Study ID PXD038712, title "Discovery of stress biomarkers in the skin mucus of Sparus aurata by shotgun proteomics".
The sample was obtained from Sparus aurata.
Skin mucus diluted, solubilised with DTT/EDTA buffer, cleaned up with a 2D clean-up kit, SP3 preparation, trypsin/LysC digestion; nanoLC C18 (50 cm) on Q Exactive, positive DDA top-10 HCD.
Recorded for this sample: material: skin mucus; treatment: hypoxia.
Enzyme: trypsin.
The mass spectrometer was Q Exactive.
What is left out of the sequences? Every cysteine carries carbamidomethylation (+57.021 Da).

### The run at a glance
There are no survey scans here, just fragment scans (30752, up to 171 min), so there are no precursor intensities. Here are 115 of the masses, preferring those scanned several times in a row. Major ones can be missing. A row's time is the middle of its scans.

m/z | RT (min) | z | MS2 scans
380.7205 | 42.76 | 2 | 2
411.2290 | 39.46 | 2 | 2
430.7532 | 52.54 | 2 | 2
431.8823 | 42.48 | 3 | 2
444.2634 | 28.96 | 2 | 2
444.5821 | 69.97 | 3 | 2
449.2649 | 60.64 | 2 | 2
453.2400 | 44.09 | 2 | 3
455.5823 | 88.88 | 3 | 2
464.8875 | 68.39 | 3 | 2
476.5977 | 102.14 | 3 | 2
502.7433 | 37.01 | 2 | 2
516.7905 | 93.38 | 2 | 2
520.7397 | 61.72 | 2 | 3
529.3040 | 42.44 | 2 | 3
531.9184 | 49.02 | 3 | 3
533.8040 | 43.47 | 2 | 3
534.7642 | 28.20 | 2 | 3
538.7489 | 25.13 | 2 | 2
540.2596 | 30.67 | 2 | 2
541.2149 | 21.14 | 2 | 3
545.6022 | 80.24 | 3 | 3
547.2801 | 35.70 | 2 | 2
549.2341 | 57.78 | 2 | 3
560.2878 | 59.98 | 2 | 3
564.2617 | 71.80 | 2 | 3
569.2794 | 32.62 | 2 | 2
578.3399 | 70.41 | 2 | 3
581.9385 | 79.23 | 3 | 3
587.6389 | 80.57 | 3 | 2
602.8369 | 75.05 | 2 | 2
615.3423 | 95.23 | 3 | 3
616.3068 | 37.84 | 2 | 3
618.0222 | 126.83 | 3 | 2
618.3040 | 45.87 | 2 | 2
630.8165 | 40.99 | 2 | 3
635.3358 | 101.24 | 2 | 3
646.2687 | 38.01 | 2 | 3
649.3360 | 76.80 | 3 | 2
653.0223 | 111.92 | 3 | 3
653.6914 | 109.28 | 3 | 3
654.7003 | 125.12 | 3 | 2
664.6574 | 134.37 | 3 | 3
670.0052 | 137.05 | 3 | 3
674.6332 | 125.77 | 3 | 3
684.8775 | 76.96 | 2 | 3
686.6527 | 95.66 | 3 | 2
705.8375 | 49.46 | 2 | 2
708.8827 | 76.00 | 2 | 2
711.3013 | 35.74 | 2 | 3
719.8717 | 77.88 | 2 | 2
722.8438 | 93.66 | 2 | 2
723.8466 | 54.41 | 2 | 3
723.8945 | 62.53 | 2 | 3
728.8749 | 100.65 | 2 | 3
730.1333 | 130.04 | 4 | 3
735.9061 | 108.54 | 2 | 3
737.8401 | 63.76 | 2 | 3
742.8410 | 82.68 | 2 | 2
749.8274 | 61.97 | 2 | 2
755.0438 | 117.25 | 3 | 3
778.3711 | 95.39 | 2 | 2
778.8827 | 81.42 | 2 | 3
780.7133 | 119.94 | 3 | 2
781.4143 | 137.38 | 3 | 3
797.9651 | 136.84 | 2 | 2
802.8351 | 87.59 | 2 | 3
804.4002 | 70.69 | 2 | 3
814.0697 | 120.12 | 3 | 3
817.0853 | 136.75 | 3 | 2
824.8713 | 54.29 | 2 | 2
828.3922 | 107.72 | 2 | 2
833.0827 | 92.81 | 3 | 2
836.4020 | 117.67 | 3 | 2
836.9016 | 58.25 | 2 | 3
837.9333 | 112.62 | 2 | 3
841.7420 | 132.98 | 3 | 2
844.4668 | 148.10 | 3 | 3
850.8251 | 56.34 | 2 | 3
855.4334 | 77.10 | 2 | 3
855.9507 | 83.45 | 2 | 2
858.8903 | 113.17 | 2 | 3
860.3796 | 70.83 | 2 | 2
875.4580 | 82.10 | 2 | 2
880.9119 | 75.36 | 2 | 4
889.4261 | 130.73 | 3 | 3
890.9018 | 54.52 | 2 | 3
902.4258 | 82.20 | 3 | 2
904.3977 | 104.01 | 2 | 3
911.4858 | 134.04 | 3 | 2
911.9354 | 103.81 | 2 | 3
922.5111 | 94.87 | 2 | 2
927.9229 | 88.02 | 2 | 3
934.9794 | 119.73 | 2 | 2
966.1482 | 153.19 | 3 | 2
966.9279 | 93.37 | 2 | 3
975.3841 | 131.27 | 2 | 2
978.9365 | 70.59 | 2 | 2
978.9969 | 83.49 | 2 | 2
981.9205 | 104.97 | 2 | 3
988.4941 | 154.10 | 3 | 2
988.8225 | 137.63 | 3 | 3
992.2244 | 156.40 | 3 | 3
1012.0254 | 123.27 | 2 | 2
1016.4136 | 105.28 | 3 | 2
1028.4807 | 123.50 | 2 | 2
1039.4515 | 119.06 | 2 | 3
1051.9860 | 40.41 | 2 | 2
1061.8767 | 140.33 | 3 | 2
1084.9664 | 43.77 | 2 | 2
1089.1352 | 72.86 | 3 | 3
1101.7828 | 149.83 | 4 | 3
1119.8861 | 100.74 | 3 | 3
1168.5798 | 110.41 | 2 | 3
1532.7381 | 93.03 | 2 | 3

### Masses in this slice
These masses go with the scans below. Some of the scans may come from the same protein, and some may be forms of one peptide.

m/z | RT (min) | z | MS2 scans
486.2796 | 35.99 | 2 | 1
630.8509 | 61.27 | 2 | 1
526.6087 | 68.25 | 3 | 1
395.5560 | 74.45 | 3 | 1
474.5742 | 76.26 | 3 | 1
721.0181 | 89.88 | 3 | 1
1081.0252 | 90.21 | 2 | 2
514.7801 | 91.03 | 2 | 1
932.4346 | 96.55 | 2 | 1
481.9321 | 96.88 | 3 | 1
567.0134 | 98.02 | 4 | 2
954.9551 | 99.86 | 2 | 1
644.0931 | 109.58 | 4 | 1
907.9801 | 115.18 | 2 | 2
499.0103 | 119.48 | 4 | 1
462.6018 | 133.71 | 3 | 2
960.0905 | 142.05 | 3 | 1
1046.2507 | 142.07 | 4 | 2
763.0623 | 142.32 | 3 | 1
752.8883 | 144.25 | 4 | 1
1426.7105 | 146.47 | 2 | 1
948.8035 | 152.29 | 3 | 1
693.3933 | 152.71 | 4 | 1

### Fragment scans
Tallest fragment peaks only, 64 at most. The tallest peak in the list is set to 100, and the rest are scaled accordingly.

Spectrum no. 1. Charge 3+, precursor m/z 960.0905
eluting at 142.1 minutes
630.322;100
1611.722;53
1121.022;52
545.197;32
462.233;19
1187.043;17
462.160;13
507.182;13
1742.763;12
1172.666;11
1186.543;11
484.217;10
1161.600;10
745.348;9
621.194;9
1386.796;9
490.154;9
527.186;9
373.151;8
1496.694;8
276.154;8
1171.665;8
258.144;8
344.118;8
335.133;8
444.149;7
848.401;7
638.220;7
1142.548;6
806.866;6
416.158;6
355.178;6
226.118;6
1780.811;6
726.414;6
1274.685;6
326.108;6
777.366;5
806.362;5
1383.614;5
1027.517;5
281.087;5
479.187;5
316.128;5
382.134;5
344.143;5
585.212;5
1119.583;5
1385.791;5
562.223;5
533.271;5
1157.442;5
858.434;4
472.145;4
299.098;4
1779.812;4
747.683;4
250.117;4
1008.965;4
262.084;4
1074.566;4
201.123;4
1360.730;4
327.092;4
Assignment: GDGNYMPQEDDWDRDLLLDPAWEK
Estimated confidence: high
From: Actinin, alpha 1 (ACTN1, A0A671YEA6)
Interpreted peaks:
630.322 y5
1121.022 y18++
462.233 y3
1187.043 y19++ isotope
507.182 b5
1186.543 y19++
484.217 int(PAWE)
745.348 y6
621.194 b6-NH3
490.154 b5-NH3
276.154 y2
258.144 y2-H2O
344.118 b4
335.133 int(GNY)
638.220 b6
355.178 int(PAW)
226.118 int(PQ)
326.108 b4-H2O
479.187 a5
316.128 int(WE)
585.212 int(PQEDD)
533.271 y4
858.434 y7
327.092 b4-NH3

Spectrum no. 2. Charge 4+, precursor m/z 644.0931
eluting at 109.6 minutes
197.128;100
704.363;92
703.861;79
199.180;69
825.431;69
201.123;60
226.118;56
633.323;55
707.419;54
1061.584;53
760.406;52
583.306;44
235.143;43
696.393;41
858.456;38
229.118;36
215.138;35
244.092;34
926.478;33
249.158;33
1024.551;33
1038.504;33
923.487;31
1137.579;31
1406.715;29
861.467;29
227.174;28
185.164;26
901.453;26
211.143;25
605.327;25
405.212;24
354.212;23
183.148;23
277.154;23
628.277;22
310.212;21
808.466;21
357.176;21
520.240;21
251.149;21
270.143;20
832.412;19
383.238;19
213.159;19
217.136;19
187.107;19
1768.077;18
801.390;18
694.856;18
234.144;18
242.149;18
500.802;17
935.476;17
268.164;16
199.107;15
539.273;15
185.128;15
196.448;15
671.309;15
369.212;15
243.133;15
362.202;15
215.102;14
Assignment: YLQDLPQPVIPTAVHAQMVHTSK
Estimated confidence: very high
From: Phosphatidylinositol 3-kinase regulatory subunit alpha (PIK3R1, A0A671WQT4)
Interpreted peaks:
704.363 y13++ isotope
703.861 y13++
633.323 b5
760.406 y14++
858.456 y16++
249.158 a2
1038.504 y9
1137.579 y10
1406.715 y13
901.453 y8
605.327 a5
405.212 b3
277.154 b2
310.212 int(PVI)
357.176 int(LQD)
520.240 b4
270.143 int(PTA)
694.856 y13-H2O++
234.144 y2
369.212 int(PTAV)

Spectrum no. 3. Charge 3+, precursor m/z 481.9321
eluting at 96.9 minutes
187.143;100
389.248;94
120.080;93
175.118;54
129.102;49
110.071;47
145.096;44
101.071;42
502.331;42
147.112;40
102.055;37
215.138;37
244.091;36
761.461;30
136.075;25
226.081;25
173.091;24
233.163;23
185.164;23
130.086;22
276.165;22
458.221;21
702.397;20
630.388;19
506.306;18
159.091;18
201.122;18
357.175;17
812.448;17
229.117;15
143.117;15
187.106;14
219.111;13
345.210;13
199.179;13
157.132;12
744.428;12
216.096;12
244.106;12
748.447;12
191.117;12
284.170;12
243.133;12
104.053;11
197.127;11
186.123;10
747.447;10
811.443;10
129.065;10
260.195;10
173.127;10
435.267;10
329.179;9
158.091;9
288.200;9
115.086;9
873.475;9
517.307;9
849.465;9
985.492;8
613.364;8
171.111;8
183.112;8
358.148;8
Assignment: TINEIENQILTR
Estimated confidence: very high
From: Actinin, alpha 1 (ACTN1, A0A671YEA6)
Interpreted peaks:
187.143 a2
389.248 y3
175.118 y1
101.071 Q immonium
502.331 y4
102.055 E immonium
215.138 b2
276.165 y2
458.221 b4
630.388 y5
357.175 int(INE)
744.428 y6
197.127 b2-H2O
186.123 y3-H2O++
329.179 b3
158.091 y1-NH3
873.475 y7
613.364 y5-NH3

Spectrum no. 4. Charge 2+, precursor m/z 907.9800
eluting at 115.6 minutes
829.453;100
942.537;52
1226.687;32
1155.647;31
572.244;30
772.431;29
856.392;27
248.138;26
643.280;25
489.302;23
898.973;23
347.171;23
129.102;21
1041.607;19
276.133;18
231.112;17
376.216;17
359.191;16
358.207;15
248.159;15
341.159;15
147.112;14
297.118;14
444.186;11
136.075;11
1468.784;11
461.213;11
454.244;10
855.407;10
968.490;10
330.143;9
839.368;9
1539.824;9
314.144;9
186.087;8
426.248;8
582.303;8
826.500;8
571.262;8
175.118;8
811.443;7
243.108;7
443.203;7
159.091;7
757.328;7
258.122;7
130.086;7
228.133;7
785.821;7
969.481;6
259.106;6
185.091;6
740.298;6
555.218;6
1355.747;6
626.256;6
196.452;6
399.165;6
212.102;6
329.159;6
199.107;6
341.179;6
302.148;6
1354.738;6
Assignment: QFANQANVIGPWIQTK
Estimated confidence: very high
From: Actinin, alpha 1 (ACTN1, A0A671YEA6)
Interpreted peaks:
829.453 y7
942.537 y8
1226.687 y11
1155.647 y10
572.244 b5-NH3
772.431 y6
856.392 b8-NH3
248.138 a2
643.280 b6-NH3
489.302 y4
898.973 precursor-H2O++
347.171 b3
129.102 y1-H2O
1041.607 y9
276.133 b2
376.216 y3
359.191 y3-NH3
358.207 y3-H2O
248.159 y2
341.159 int(GPW)
147.112 y1
444.186 b4-NH3
1468.784 y13
461.213 b4
454.244 int(IGPW)
855.407 b8-H2O
968.490 b9-H2O
330.143 b3-NH3
1539.824 y14
314.144 int(ANQ)
186.087 int(AN)
571.262 b5-H2O
811.443 y7-H2O
243.108 int(NQ)
443.203 b4-H2O
159.091 W immonium
757.328 b7-NH3
258.122 b2-H2O
130.086 y1-NH3
969.481 b9-NH3
259.106 b2-NH3
1355.747 y12 isotope
329.159 b3-H2O
1354.738 y12

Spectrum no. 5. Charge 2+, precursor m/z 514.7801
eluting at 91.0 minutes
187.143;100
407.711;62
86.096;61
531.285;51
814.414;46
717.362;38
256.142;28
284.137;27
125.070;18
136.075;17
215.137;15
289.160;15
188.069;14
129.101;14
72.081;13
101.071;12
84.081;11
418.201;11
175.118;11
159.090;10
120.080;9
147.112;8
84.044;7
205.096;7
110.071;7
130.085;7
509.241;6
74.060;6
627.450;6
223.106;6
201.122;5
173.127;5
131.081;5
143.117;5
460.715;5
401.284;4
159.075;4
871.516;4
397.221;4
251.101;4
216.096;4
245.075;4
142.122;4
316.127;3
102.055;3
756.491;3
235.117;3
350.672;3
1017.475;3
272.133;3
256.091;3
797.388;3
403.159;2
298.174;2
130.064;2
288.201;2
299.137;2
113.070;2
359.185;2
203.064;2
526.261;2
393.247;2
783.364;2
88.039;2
Assignment: TIPWLENR
Estimated confidence: very high
From: Actinin, alpha 1 (ACTN1, A0A671YEA6)
Interpreted peaks:
187.143 a2
407.711 y6++
86.096 L/I immonium
531.285 y4
814.414 y6
717.362 y5
256.142 int(PW-CO)
284.137 int(PW)
215.137 b2
289.160 y2
418.201 y3
175.118 y1
159.090 W immonium
84.044 E-H2O immonium
74.060 a1
397.221 int(IPW)
102.055 E immonium
350.672 y5-NH3++
272.133 y2-NH3
797.388 y6-NH3
359.185 y5++
526.261 int(PWLE)
Probably mixed in: ASDEILLLR, 2+, precursor 515.30. Ions: b2 159.075, y2 288.201, y3 401.284, y5 627.450, y6 756.491, y7 871.516

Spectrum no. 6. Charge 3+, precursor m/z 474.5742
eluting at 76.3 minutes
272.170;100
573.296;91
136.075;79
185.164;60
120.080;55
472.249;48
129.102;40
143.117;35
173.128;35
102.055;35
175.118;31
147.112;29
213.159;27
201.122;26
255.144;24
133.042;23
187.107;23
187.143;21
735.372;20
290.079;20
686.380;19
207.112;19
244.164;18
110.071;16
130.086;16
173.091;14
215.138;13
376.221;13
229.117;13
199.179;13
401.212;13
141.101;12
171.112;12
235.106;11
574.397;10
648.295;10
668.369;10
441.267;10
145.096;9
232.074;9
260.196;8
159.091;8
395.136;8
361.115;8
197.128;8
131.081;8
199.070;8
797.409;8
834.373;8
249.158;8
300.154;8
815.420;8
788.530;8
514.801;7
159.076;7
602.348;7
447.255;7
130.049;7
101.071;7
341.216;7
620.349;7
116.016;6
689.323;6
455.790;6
Assignment: VLYACELTAEPR
Estimated confidence: very high
From: Elongation factor 2 (EEF2, A0A671UK57)
Interpreted peaks:
272.170 y2
573.296 y5
136.075 Y immonium
185.164 a2
472.249 y4
102.055 E immonium
175.118 y1
213.159 b2
255.144 y2-NH3
133.042 C(cam) immonium
187.143 int(LT-CO)
290.079 int(CE)
686.380 y6
207.112 int(YA-CO)
173.091 int(TA)
215.138 int(LT)
376.221 b3
401.212 y3
235.106 int(YA)
668.369 y6-H2O
145.096 int(TA-CO)
232.074 int(AC)
395.136 int(YAC)
361.115 int(ACE)
197.128 int(LT-H2O)
797.409 y7-H2O
815.420 y7
447.255 b4

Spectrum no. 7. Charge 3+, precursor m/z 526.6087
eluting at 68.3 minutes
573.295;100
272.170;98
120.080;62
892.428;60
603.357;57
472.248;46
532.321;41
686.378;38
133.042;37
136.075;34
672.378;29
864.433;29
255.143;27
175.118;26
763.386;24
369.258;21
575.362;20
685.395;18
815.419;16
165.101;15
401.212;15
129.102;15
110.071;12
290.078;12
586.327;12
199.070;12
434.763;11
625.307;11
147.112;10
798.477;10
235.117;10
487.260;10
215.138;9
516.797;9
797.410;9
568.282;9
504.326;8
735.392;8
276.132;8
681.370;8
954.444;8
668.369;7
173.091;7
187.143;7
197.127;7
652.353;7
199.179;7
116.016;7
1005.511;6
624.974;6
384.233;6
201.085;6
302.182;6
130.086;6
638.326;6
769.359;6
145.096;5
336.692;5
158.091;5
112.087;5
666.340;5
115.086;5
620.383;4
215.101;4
Against scan 6, this peptide measures about 156.10 Da heavier. Shared peaks include scan 6's y1, y2, y3, y4, y5, y6 and y7. Moved by the same mass: that scan's b2 to 369.258 (b3 here), b3 to 532.321 (b4 here), b4 to 603.357 (b5 here).
Assignment: RVLYACELTAEPR
Estimated confidence: very high
From: Elongation factor 2 (EEF2, A0A671UK57)
Interpreted peaks:
573.295 y5
272.170 y2
120.080 b2-NH3++
892.428 b7
603.357 b5
472.248 y4
532.321 b4
686.378 y6
133.042 C(cam) immonium
136.075 Y immonium
864.433 a7
255.143 y2-NH3
175.118 y1
763.386 b6
369.258 b3
575.362 a5
815.419 y7
401.212 y3
290.078 int(CE)
586.327 b5-NH3
215.138 int(LT)
797.410 y7-H2O
504.326 a4
735.392 a6
668.369 y6-H2O
173.091 int(TA)
187.143 int(LT-CO)
197.127 int(LT-H2O)
1005.511 b8
201.085 int(AE)
302.182 b5++
145.096 int(TA-CO)
158.091 y1-NH3
112.087 R-NH3 immonium

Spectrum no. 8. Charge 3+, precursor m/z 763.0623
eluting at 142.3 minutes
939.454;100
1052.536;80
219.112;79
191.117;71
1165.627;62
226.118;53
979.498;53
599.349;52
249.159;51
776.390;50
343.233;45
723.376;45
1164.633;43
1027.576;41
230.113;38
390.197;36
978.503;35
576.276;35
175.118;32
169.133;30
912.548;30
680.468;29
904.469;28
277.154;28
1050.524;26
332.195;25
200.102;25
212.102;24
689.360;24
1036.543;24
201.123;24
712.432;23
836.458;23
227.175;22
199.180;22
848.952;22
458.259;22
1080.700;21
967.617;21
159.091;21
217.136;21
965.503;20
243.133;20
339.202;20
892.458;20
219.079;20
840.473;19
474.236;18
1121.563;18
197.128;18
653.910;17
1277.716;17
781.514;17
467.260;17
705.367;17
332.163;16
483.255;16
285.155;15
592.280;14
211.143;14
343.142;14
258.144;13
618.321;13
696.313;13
Assignment: AFIMQNASFLHDTVLPVVER
Estimated confidence: high
From: Exocyst complex component 8 (EXOC8, A0A671VPW5)
Interpreted peaks:
219.112 b2
191.117 a2
599.349 y5
1164.633 y10
1027.576 y9
978.503 y17++
175.118 y1
912.548 y8
904.469 y16-NH3++
332.195 b3
712.432 y6
848.952 y15++
1277.716 y11

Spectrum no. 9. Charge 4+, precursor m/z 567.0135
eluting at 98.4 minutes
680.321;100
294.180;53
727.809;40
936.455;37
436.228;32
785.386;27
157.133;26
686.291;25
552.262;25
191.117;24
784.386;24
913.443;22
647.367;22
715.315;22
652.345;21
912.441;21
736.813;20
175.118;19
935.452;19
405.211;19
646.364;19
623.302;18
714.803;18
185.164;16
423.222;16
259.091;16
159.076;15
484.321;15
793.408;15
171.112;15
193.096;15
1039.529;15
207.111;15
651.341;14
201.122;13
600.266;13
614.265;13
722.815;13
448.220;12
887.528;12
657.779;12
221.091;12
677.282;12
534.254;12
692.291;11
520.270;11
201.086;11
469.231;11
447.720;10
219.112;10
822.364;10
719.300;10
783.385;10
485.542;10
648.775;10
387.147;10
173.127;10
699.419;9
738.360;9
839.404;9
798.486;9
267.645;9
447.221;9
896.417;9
Assignment: ASFNHFDRDHSGTLGAEEFK
Estimated confidence: very high
From: Actinin, alpha 1 (ACTN1, A0A671YEA6)
Interpreted peaks:
680.321 y6
294.180 y2
727.809 b13-H2O++
686.291 b12++
552.262 y4
736.813 b13++
405.211 y3-H2O
623.302 y5
423.222 y3
159.076 b2
793.408 y7
614.265 b10++
657.779 b11++
677.282 b12-H2O++
534.254 y4-H2O
648.775 b11-H2O++
387.147 int(GAEE)

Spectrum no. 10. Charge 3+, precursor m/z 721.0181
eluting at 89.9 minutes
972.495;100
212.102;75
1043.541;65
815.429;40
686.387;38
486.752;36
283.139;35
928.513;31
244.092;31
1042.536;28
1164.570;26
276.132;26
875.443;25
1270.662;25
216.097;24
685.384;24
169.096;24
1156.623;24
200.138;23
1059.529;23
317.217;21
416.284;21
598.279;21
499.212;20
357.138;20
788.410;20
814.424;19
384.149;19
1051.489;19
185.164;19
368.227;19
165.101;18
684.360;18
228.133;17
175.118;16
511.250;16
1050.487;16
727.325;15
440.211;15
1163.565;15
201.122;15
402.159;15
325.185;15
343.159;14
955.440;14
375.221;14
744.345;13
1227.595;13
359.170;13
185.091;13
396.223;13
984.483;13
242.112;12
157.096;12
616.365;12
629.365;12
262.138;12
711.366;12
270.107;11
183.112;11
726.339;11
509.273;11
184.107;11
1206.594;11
Assignment: NEGTVTAAPNFSPSGDAAVLDK
Estimated confidence: very high
From: Annexin (ANXA1, A0A671W6F6)
Interpreted peaks:
972.495 y10
486.752 y10++
283.139 int(APN)
244.092 b2
875.443 y9
216.097 a2
1059.529 y11
499.212 int(PSGDAA)
357.138 int(PSGD)
788.410 y8
384.149 b4-H2O
727.325 b8-NH3
402.159 b4
955.440 b10
375.221 y3
744.345 b8
359.170 int(PNF)
242.112 int(PSG)
616.365 y6
262.138 y2
726.339 b8-H2O
1206.594 y12

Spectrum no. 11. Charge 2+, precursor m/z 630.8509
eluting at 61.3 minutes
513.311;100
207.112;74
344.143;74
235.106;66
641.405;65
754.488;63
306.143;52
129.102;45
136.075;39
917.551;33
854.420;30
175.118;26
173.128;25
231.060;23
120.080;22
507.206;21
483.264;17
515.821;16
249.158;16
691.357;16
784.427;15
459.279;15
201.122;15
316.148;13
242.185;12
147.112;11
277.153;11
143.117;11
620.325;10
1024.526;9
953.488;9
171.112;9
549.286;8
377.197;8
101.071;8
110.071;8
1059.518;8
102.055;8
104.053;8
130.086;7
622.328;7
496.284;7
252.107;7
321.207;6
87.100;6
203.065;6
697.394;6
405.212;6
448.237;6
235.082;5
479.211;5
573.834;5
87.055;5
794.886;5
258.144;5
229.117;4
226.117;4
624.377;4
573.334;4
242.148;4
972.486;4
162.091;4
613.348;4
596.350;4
Assignment: DDLYLKPIQR
Estimated confidence: very high
From: Elongation factor 2 (EEF2, A0A671UK57)
Interpreted peaks:
513.311 y4
344.143 b3
641.405 y5
754.488 y6
136.075 Y immonium
917.551 y7
175.118 y1
231.060 b2
507.206 b4
515.821 y8++
249.158 int(LY-CO)
459.279 y7++
201.122 int(DL-CO)
316.148 a3
242.185 int(LK)
277.153 int(LY)
101.071 Q immonium
622.328 precursor-NH3++
496.284 y4-NH3
321.207 y5++
203.065 a2
479.211 a4
573.834 y9++ isotope
229.117 int(DL)
624.377 y5-NH3
573.334 y9++
242.148 int(IQ)
Probably mixed in: SFAVYAATATEK, 2+, precursor 629.82. Ions: y1 147.112, b2 235.106, b3 306.143, b4 405.212, y4 448.237, y5 549.286, y6 620.325, y7 691.357, y8 854.420, y9 953.488, y10 1024.526

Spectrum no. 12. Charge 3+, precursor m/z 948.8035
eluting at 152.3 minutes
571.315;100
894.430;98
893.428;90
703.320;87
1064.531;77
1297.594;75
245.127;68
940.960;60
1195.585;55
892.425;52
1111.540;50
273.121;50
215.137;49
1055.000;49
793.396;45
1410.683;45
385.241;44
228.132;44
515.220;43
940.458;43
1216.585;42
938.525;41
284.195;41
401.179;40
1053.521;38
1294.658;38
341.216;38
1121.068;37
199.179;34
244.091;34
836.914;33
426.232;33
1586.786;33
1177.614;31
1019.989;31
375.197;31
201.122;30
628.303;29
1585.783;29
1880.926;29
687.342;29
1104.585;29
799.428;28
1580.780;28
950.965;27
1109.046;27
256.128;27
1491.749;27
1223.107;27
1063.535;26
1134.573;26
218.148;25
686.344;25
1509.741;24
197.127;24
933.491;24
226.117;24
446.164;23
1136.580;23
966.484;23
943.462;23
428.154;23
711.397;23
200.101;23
Assignment: DGNGFLINLIDSPGHVDFSSEVTAALR
Estimated confidence: high
From: Elongation factor 2 (EEF2, A0A671UK57)
Interpreted peaks:
894.430 y17++
1064.531 y20++
1195.585 y11
793.396 y15++
1294.658 y12
341.216 int(LIN)
1121.068 y21++
836.914 y16++
1586.786 y15 isotope
1177.614 y22++
1585.783 y15
950.965 y18++
1063.535 y10-NH3
933.491 y9

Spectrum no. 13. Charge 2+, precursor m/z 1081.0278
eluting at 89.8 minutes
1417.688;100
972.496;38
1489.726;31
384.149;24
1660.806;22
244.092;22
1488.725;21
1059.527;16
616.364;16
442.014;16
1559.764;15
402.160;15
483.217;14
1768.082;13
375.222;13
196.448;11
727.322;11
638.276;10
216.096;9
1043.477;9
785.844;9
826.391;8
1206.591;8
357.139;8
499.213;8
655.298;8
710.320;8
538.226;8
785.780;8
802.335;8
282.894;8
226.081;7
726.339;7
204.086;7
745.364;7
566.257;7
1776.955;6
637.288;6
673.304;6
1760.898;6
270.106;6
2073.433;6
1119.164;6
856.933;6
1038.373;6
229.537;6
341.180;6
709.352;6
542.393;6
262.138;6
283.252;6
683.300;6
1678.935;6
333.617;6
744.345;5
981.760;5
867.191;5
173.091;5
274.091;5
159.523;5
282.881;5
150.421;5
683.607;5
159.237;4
Same neutral mass as scan 10, at another charge and at about the same time. Shared peaks include that scan's b4, b8, y2, y3, y6, y10, y11 and y12.
Assignment: NEGTVTAAPNFSPSGDAAVLDK
Estimated confidence: very high
From: Annexin (ANXA1, A0A671W6F6)
Interpreted peaks:
1417.688 y14
972.496 y10
1489.726 y15 isotope
384.149 b4-H2O
1660.806 y17
244.092 b2
1488.725 y15
1059.527 y11
616.364 y6
1559.764 y16
402.160 b4
483.217 b5-H2O
375.222 y3
727.322 b8-NH3
216.096 a2
1206.591 y12
357.139 int(PSGD)
499.213 int(PSGDAA)
655.298 b7-H2O
226.081 b2-H2O
726.339 b8-H2O
341.180 int(TAAP)
709.352 y14++
262.138 y2
744.345 b8
173.091 int(TA)

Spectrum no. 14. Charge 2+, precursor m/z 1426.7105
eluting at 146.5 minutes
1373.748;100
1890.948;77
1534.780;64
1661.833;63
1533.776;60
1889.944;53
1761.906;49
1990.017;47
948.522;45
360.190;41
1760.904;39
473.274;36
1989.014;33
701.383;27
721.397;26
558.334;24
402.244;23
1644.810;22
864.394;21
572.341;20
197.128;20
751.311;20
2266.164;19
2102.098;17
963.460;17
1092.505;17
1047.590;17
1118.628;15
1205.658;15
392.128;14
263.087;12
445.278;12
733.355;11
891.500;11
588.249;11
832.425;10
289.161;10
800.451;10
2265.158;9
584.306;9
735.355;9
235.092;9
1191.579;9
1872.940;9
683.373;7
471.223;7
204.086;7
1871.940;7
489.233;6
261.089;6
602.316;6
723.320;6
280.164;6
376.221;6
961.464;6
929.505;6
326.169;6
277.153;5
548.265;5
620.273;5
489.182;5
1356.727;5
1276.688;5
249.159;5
Assignment: MMEPVYLVEVQCPASAVGGIYGVLNR
Estimated confidence: very high
From: Elongation factor 2 (EEF2, A0A671UK57)
Interpreted peaks:
1373.748 y14
1890.948 y18 isotope
1534.780 y15 isotope
1661.833 y16
1533.776 y15
1889.944 y18
1761.906 y17 isotope
1990.017 y19 isotope
948.522 y9
360.190 int(PVY)
1760.904 y17
473.274 int(PVYL)
1989.014 y19
701.383 int(PVYLVE)
721.397 y6
558.334 y5
402.244 y3
1644.810 y16-NH3
864.394 b7
572.341 int(PVYLV)
197.128 int(PV)
751.311 b6
2266.164 y21 isotope
2102.098 y20
963.460 b8
1092.505 b9
1047.590 y10
1118.628 y11
1205.658 y12
392.128 b3
263.087 b2
891.500 y8
588.249 b5
289.161 y2
2265.158 y21
235.092 a2
1191.579 b10
1872.940 y18-H2O isotope
1871.940 y18-H2O
489.233 int(EPVY)
261.089 int(ME)
723.320 a6
376.221 int(VYL)
326.169 int(EPV)
277.153 int(YL)
489.182 b4
1356.727 y14-NH3
1276.688 y13
249.159 int(YL-CO)

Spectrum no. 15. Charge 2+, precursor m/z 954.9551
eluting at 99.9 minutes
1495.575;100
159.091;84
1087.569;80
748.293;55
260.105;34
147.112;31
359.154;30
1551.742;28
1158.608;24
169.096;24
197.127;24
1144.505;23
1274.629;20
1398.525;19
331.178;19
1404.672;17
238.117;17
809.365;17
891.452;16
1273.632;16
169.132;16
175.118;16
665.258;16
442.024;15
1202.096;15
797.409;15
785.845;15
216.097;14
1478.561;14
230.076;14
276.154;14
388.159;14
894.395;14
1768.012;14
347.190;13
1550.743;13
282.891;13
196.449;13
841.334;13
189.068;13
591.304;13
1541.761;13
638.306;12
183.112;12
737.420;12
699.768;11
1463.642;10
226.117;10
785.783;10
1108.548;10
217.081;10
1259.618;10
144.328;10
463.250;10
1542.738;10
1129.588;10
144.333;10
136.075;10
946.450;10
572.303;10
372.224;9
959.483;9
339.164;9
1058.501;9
Assignment: KDDPMTNLNTAFDVAEK
Estimated confidence: high
From: Actinin, alpha 1 (ACTN1, A0A671YEA6)
Interpreted peaks:
147.112 y1
359.154 b3
276.154 y2
347.190 y3
1550.743 y14
1463.642 b13
226.117 b2-H2O

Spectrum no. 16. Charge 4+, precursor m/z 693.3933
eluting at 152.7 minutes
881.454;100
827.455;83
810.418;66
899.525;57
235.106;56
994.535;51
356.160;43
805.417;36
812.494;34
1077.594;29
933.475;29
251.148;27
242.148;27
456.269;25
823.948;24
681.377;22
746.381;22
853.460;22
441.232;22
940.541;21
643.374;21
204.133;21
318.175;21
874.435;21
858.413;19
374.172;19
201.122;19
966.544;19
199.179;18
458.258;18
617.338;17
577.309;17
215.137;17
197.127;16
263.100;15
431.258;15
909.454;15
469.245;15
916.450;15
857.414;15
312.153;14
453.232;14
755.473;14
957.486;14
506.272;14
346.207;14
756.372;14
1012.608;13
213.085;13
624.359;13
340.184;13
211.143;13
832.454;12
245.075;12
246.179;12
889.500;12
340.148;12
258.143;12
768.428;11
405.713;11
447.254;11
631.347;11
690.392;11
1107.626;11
Assignment: RWLPAGEALLQMITIHLPSPVTAQK
Estimated confidence: very high
From: Elongation factor 2 (EEF2, A0A671UK57)
Interpreted peaks:
881.454 b8
827.455 y8
810.418 b7
994.535 b9
1077.594 y10
456.269 b3
823.948 y15-NH3++
681.377 b6
853.460 a8
441.232 b8++
940.541 y9
643.374 y6
966.544 a9
346.207 y3
624.359 b5
832.454 y15++
258.143 y2-NH3
768.428 y14++
405.713 b7++
447.254 y4
1107.626 b10

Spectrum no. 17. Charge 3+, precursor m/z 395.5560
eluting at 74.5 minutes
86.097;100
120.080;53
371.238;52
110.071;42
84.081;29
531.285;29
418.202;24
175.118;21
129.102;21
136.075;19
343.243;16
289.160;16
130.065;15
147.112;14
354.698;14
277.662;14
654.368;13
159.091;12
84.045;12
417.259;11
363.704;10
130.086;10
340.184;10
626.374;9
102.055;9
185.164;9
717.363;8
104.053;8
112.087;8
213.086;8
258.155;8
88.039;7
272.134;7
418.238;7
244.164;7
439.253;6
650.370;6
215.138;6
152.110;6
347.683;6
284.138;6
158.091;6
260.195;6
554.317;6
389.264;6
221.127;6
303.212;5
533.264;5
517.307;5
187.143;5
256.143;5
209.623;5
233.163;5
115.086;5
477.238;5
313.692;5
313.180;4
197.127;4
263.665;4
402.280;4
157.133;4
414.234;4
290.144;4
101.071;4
Against scan 5, the neutral mass is about 156.10 Da heavier. The peaks in common include scan 5's y1, y2, y3, y4 and y5. Shifted by that mass: that scan's b2 to 371.238 (b3 here).
Assignment: RTIPWLENR
Estimated confidence: very high
From: Actinin, alpha 1 (ACTN1, A0A671YEA6)
Interpreted peaks:
86.097 L/I immonium
371.238 b3
531.285 y4
418.202 y3
175.118 y1
343.243 a3
289.160 y2
654.368 b5
159.091 W immonium
84.045 E-H2O immonium
626.374 a5
102.055 E immonium
717.363 y5
112.087 R-NH3 immonium
258.155 b2
272.134 y2-NH3
158.091 y1-NH3

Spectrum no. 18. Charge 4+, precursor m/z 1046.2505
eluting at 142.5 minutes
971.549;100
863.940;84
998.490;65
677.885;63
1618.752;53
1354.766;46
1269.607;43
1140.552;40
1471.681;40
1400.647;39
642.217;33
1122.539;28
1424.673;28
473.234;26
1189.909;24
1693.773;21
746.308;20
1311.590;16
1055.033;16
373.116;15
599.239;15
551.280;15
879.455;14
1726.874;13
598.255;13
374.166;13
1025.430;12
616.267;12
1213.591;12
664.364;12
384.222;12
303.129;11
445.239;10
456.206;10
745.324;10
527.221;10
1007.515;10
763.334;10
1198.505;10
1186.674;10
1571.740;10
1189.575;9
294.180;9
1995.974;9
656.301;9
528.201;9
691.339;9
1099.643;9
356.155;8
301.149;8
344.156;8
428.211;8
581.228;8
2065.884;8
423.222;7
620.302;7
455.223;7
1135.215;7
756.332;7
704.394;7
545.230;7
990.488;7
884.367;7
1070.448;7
Assignment: SNTGGQAFPQCVFDHWQILPGDPCDPASKPGIVVTETR
Estimated confidence: high
From: Elongation factor 2 (EEF2, A0A671UK57)
Interpreted peaks:
971.549 y9
863.940 y16++
998.490 y19++
677.885 y13++
1354.766 y13
1140.552 y30+++
642.217 int(PGDPCD)
1189.909 y31+++ isotope
746.308 b8-NH3
1055.033 y20++
373.116 int(DPC)
599.239 b7-NH3
1726.874 y16
598.255 b7-H2O
616.267 b7
384.222 int(PASK)
303.129 b3
745.324 b8-H2O
527.221 b6-H2O
763.334 b8
1186.674 y11
1189.575 y31+++
1995.974 y19
528.201 b6-NH3
1099.643 y10
344.156 int(TGGQ)
704.394 y6
545.230 b6

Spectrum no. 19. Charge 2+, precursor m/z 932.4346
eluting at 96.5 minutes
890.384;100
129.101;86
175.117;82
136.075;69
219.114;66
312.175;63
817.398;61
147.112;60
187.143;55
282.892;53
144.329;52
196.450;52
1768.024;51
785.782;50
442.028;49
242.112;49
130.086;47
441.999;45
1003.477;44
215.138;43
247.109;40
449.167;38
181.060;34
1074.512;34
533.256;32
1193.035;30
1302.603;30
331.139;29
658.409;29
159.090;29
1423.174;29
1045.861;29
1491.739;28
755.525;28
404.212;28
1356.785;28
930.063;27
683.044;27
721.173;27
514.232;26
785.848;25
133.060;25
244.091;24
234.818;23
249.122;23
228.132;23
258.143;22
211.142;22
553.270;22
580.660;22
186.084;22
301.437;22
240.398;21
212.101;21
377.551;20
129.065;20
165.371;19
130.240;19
Assignment: M(ox)VSDINNAWGNLEGAEK
Estimated confidence: very high
From: Actinin, alpha 1 (ACTN1, A0A671YEA6)
Interpreted peaks:
129.101 y1-H2O
219.114 a2
817.398 y8
147.112 y1
130.086 y1-NH3
1003.477 y9
247.109 b2
449.167 b4
1074.512 y10
533.256 y5
1302.603 y12
159.090 W immonium
404.212 y4
258.143 y2-H2O

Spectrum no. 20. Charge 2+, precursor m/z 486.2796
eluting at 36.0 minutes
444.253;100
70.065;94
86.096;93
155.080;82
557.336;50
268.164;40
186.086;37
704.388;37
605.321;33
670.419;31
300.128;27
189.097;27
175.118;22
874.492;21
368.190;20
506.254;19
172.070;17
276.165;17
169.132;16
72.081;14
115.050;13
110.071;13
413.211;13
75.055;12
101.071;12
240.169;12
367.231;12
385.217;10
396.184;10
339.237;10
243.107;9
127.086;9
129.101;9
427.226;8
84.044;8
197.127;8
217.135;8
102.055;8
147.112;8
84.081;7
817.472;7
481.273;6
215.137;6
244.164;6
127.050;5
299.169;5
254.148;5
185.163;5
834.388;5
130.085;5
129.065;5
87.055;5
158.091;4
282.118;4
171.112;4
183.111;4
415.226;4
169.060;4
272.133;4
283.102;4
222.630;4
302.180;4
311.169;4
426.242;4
Assignment: PGIVVTETR
Estimated confidence: very high
From: Elongation factor 2 (EEF2, A0A671UK57)
Interpreted peaks:
70.065 P immonium
86.096 L/I immonium
155.080 b2
268.164 b3
704.388 y6
605.321 y5
175.118 y1
874.492 y8
506.254 y4
276.165 y2
72.081 V immonium
240.169 a3
367.231 b4
339.237 a4
127.086 a2
84.044 E-H2O immonium
102.055 E immonium
817.472 y7
158.091 y1-NH3
171.112 int(GI)

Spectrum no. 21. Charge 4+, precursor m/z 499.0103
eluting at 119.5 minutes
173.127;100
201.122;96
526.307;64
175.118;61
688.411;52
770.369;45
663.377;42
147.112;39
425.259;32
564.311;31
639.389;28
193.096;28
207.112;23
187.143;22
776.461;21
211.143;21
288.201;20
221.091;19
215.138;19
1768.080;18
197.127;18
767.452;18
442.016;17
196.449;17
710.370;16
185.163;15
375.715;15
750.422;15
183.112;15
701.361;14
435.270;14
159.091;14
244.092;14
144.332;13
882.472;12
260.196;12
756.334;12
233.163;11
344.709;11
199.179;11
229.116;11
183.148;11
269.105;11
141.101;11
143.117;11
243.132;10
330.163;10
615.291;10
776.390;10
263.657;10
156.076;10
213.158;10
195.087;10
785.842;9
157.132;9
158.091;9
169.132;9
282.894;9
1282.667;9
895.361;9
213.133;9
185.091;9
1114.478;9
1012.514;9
Assignment: ISIEMHGTLEDQLTHLR
Estimated confidence: very high
From: Actinin, alpha 1 (ACTN1, A0A671YEA6)
Interpreted peaks:
173.127 a2
201.122 b2
526.307 y4
175.118 y1
425.259 y3
639.389 y5
187.143 int(TL-CO)
288.201 y2
215.138 int(TL)
197.127 int(TL-H2O)
767.452 y6
710.370 y12++
375.715 y6-NH3++
750.422 y6-NH3
183.112 b2-H2O
701.361 y12-H2O++
244.092 int(DQ)
882.472 y7
269.105 int(MH)
243.132 int(IE)
330.163 int(SIE)
263.657 y4++
195.087 int(HG)
158.091 y1-NH3
1282.667 y11
213.133 y3++

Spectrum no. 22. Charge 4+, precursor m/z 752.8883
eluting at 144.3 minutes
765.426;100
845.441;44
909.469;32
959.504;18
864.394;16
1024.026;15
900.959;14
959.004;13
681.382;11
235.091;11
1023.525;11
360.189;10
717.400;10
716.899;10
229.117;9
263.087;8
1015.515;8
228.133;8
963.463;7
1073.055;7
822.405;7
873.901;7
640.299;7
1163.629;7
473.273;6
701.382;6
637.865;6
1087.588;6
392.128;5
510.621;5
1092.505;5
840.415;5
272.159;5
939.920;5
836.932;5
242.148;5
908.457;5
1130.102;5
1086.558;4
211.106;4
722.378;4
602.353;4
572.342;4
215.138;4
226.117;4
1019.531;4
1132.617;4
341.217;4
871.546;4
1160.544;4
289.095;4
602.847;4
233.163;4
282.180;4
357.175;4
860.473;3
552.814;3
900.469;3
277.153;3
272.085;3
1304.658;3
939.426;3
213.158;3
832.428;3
Compared with scan 14, the neutral mass is about 156.12 Da heavier. Shared peaks include scan 14's b2, b3, b7, b8 and b9.
Assignment: MMEPVYLVEVQCPASAVGGIYGVLNRR
Estimated confidence: high
From: Elongation factor 2 (EEF2, A0A671UK57)
Interpreted peaks:
765.426 y15++
845.441 y16++
909.469 y17++
959.504 y18++ isotope
864.394 b7
1024.026 y19++ isotope
900.959 y17-NH3++
959.004 y18++
681.382 y13++
235.091 a2
1023.525 y19++
360.189 int(PVY)
717.400 y14++ isotope
716.899 y14++
229.117 int(VE)
263.087 b2
228.133 int(VQ)
963.463 b8
1073.055 y20++
473.273 int(PVYL)
701.382 int(PVYLVE)
637.865 y12++
1087.588 y10-NH3
392.128 b3
510.621 y15+++
1092.505 b9
836.932 y16-NH3++
211.106 int(VE-H2O)
602.353 y11++
572.342 int(PVYLV)
289.095 int(QC)
357.175 int(EVQ)
860.473 y7-NH3
552.814 y10++
900.469 y17-H2O++
277.153 int(YL)
213.158 int(LV)

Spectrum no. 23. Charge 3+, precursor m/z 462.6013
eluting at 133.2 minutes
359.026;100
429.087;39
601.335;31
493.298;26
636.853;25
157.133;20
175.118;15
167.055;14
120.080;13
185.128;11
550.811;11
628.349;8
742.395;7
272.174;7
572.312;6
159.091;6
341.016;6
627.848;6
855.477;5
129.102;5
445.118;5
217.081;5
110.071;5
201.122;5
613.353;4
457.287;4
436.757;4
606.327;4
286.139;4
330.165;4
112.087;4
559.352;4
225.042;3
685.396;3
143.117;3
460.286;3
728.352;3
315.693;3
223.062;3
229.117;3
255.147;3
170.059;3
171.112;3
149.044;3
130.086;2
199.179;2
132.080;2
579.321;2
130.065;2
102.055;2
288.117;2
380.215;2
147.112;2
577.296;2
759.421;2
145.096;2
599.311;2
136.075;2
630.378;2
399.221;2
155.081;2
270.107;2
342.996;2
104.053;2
Assignment: LATDLLEWIRR
Estimated confidence: high
From: Actinin, alpha 1 (ACTN1, A0A671YEA6)
Interpreted peaks:
601.335 y9++
493.298 y7++
636.853 y10++
157.133 a2
175.118 y1
185.128 b2
550.811 y8++
628.349 y10-H2O++ isotope
742.395 y5-NH3
159.091 W immonium
627.848 y10-H2O++
855.477 y6-NH3
613.353 y4-NH3
436.757 y6++
330.165 int(TDL)
112.087 R-NH3 immonium
315.693 y4++
102.055 E immonium
288.117 int(ATD)
380.215 y5++
759.421 y5
630.378 y4
270.107 int(ATD-H2O)

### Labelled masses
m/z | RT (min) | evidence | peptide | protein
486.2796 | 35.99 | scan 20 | PGIVVTETR | EEF2
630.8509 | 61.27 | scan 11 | DDLYLKPIQR | EEF2
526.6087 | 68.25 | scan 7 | RVLYACELTAEPR | EEF2
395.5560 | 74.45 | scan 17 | RTIPWLENR | ACTN1
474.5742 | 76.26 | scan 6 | VLYACELTAEPR | EEF2
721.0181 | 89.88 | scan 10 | NEGTVTAAPNFSPSGDAAVLDK | ANXA1
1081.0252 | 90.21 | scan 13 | NEGTVTAAPNFSPSGDAAVLDK | ANXA1
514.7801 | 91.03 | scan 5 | TIPWLENR | ACTN1
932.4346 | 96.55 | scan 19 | M(ox)VSDINNAWGNLEGAEK | ACTN1
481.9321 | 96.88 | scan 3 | TINEIENQILTR | ACTN1
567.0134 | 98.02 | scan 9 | ASFNHFDRDHSGTLGAEEFK | ACTN1
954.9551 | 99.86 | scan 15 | KDDPMTNLNTAFDVAEK | ACTN1
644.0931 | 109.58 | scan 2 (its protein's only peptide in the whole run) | YLQDLPQPVIPTAVHAQMVHTSK | PIK3R1 (rests on one peptide)
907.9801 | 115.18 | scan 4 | QFANQANVIGPWIQTK | ACTN1
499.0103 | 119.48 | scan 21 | ISIEMHGTLEDQLTHLR | ACTN1
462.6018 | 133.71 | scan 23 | LATDLLEWIRR | ACTN1
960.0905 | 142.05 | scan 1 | GDGNYMPQEDDWDRDLLLDPAWEK | ACTN1
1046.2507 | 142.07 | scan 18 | SNTGGQAFPQCVFDHWQILPGDPCDPASKPGIVVTETR | EEF2
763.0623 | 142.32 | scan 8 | AFIMQNASFLHDTVLPVVER | EXOC8
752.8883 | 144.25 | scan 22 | MMEPVYLVEVQCPASAVGGIYGVLNRR | EEF2
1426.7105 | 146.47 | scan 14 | MMEPVYLVEVQCPASAVGGIYGVLNR | EEF2
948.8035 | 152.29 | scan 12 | DGNGFLINLIDSPGHVDFSSEVTAALR | EEF2
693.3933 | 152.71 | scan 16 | RWLPAGEALLQMITIHLPSPVTAQK | EEF2

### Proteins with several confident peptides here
- Scans 1, 3, 4, 5, 9, 15, 17, 19, 21 and 23: 10 peptides of Actinin, alpha 1 (ACTN1, A0A671YEA6). These scans cover residues 8-31, 198-214, 282-300, 360-376, 634-649, 656-672, 727-738 and 753-772 of its 914 residues.
- Scans 6, 7, 11, 12, 14, 16, 18, 20 and 22: 9 peptides of Elongation factor 2 (EEF2, A0A671UK57). These scans cover residues 96-122, 344-368, 442-451, 729-768 and 804-841 of its 860 residues.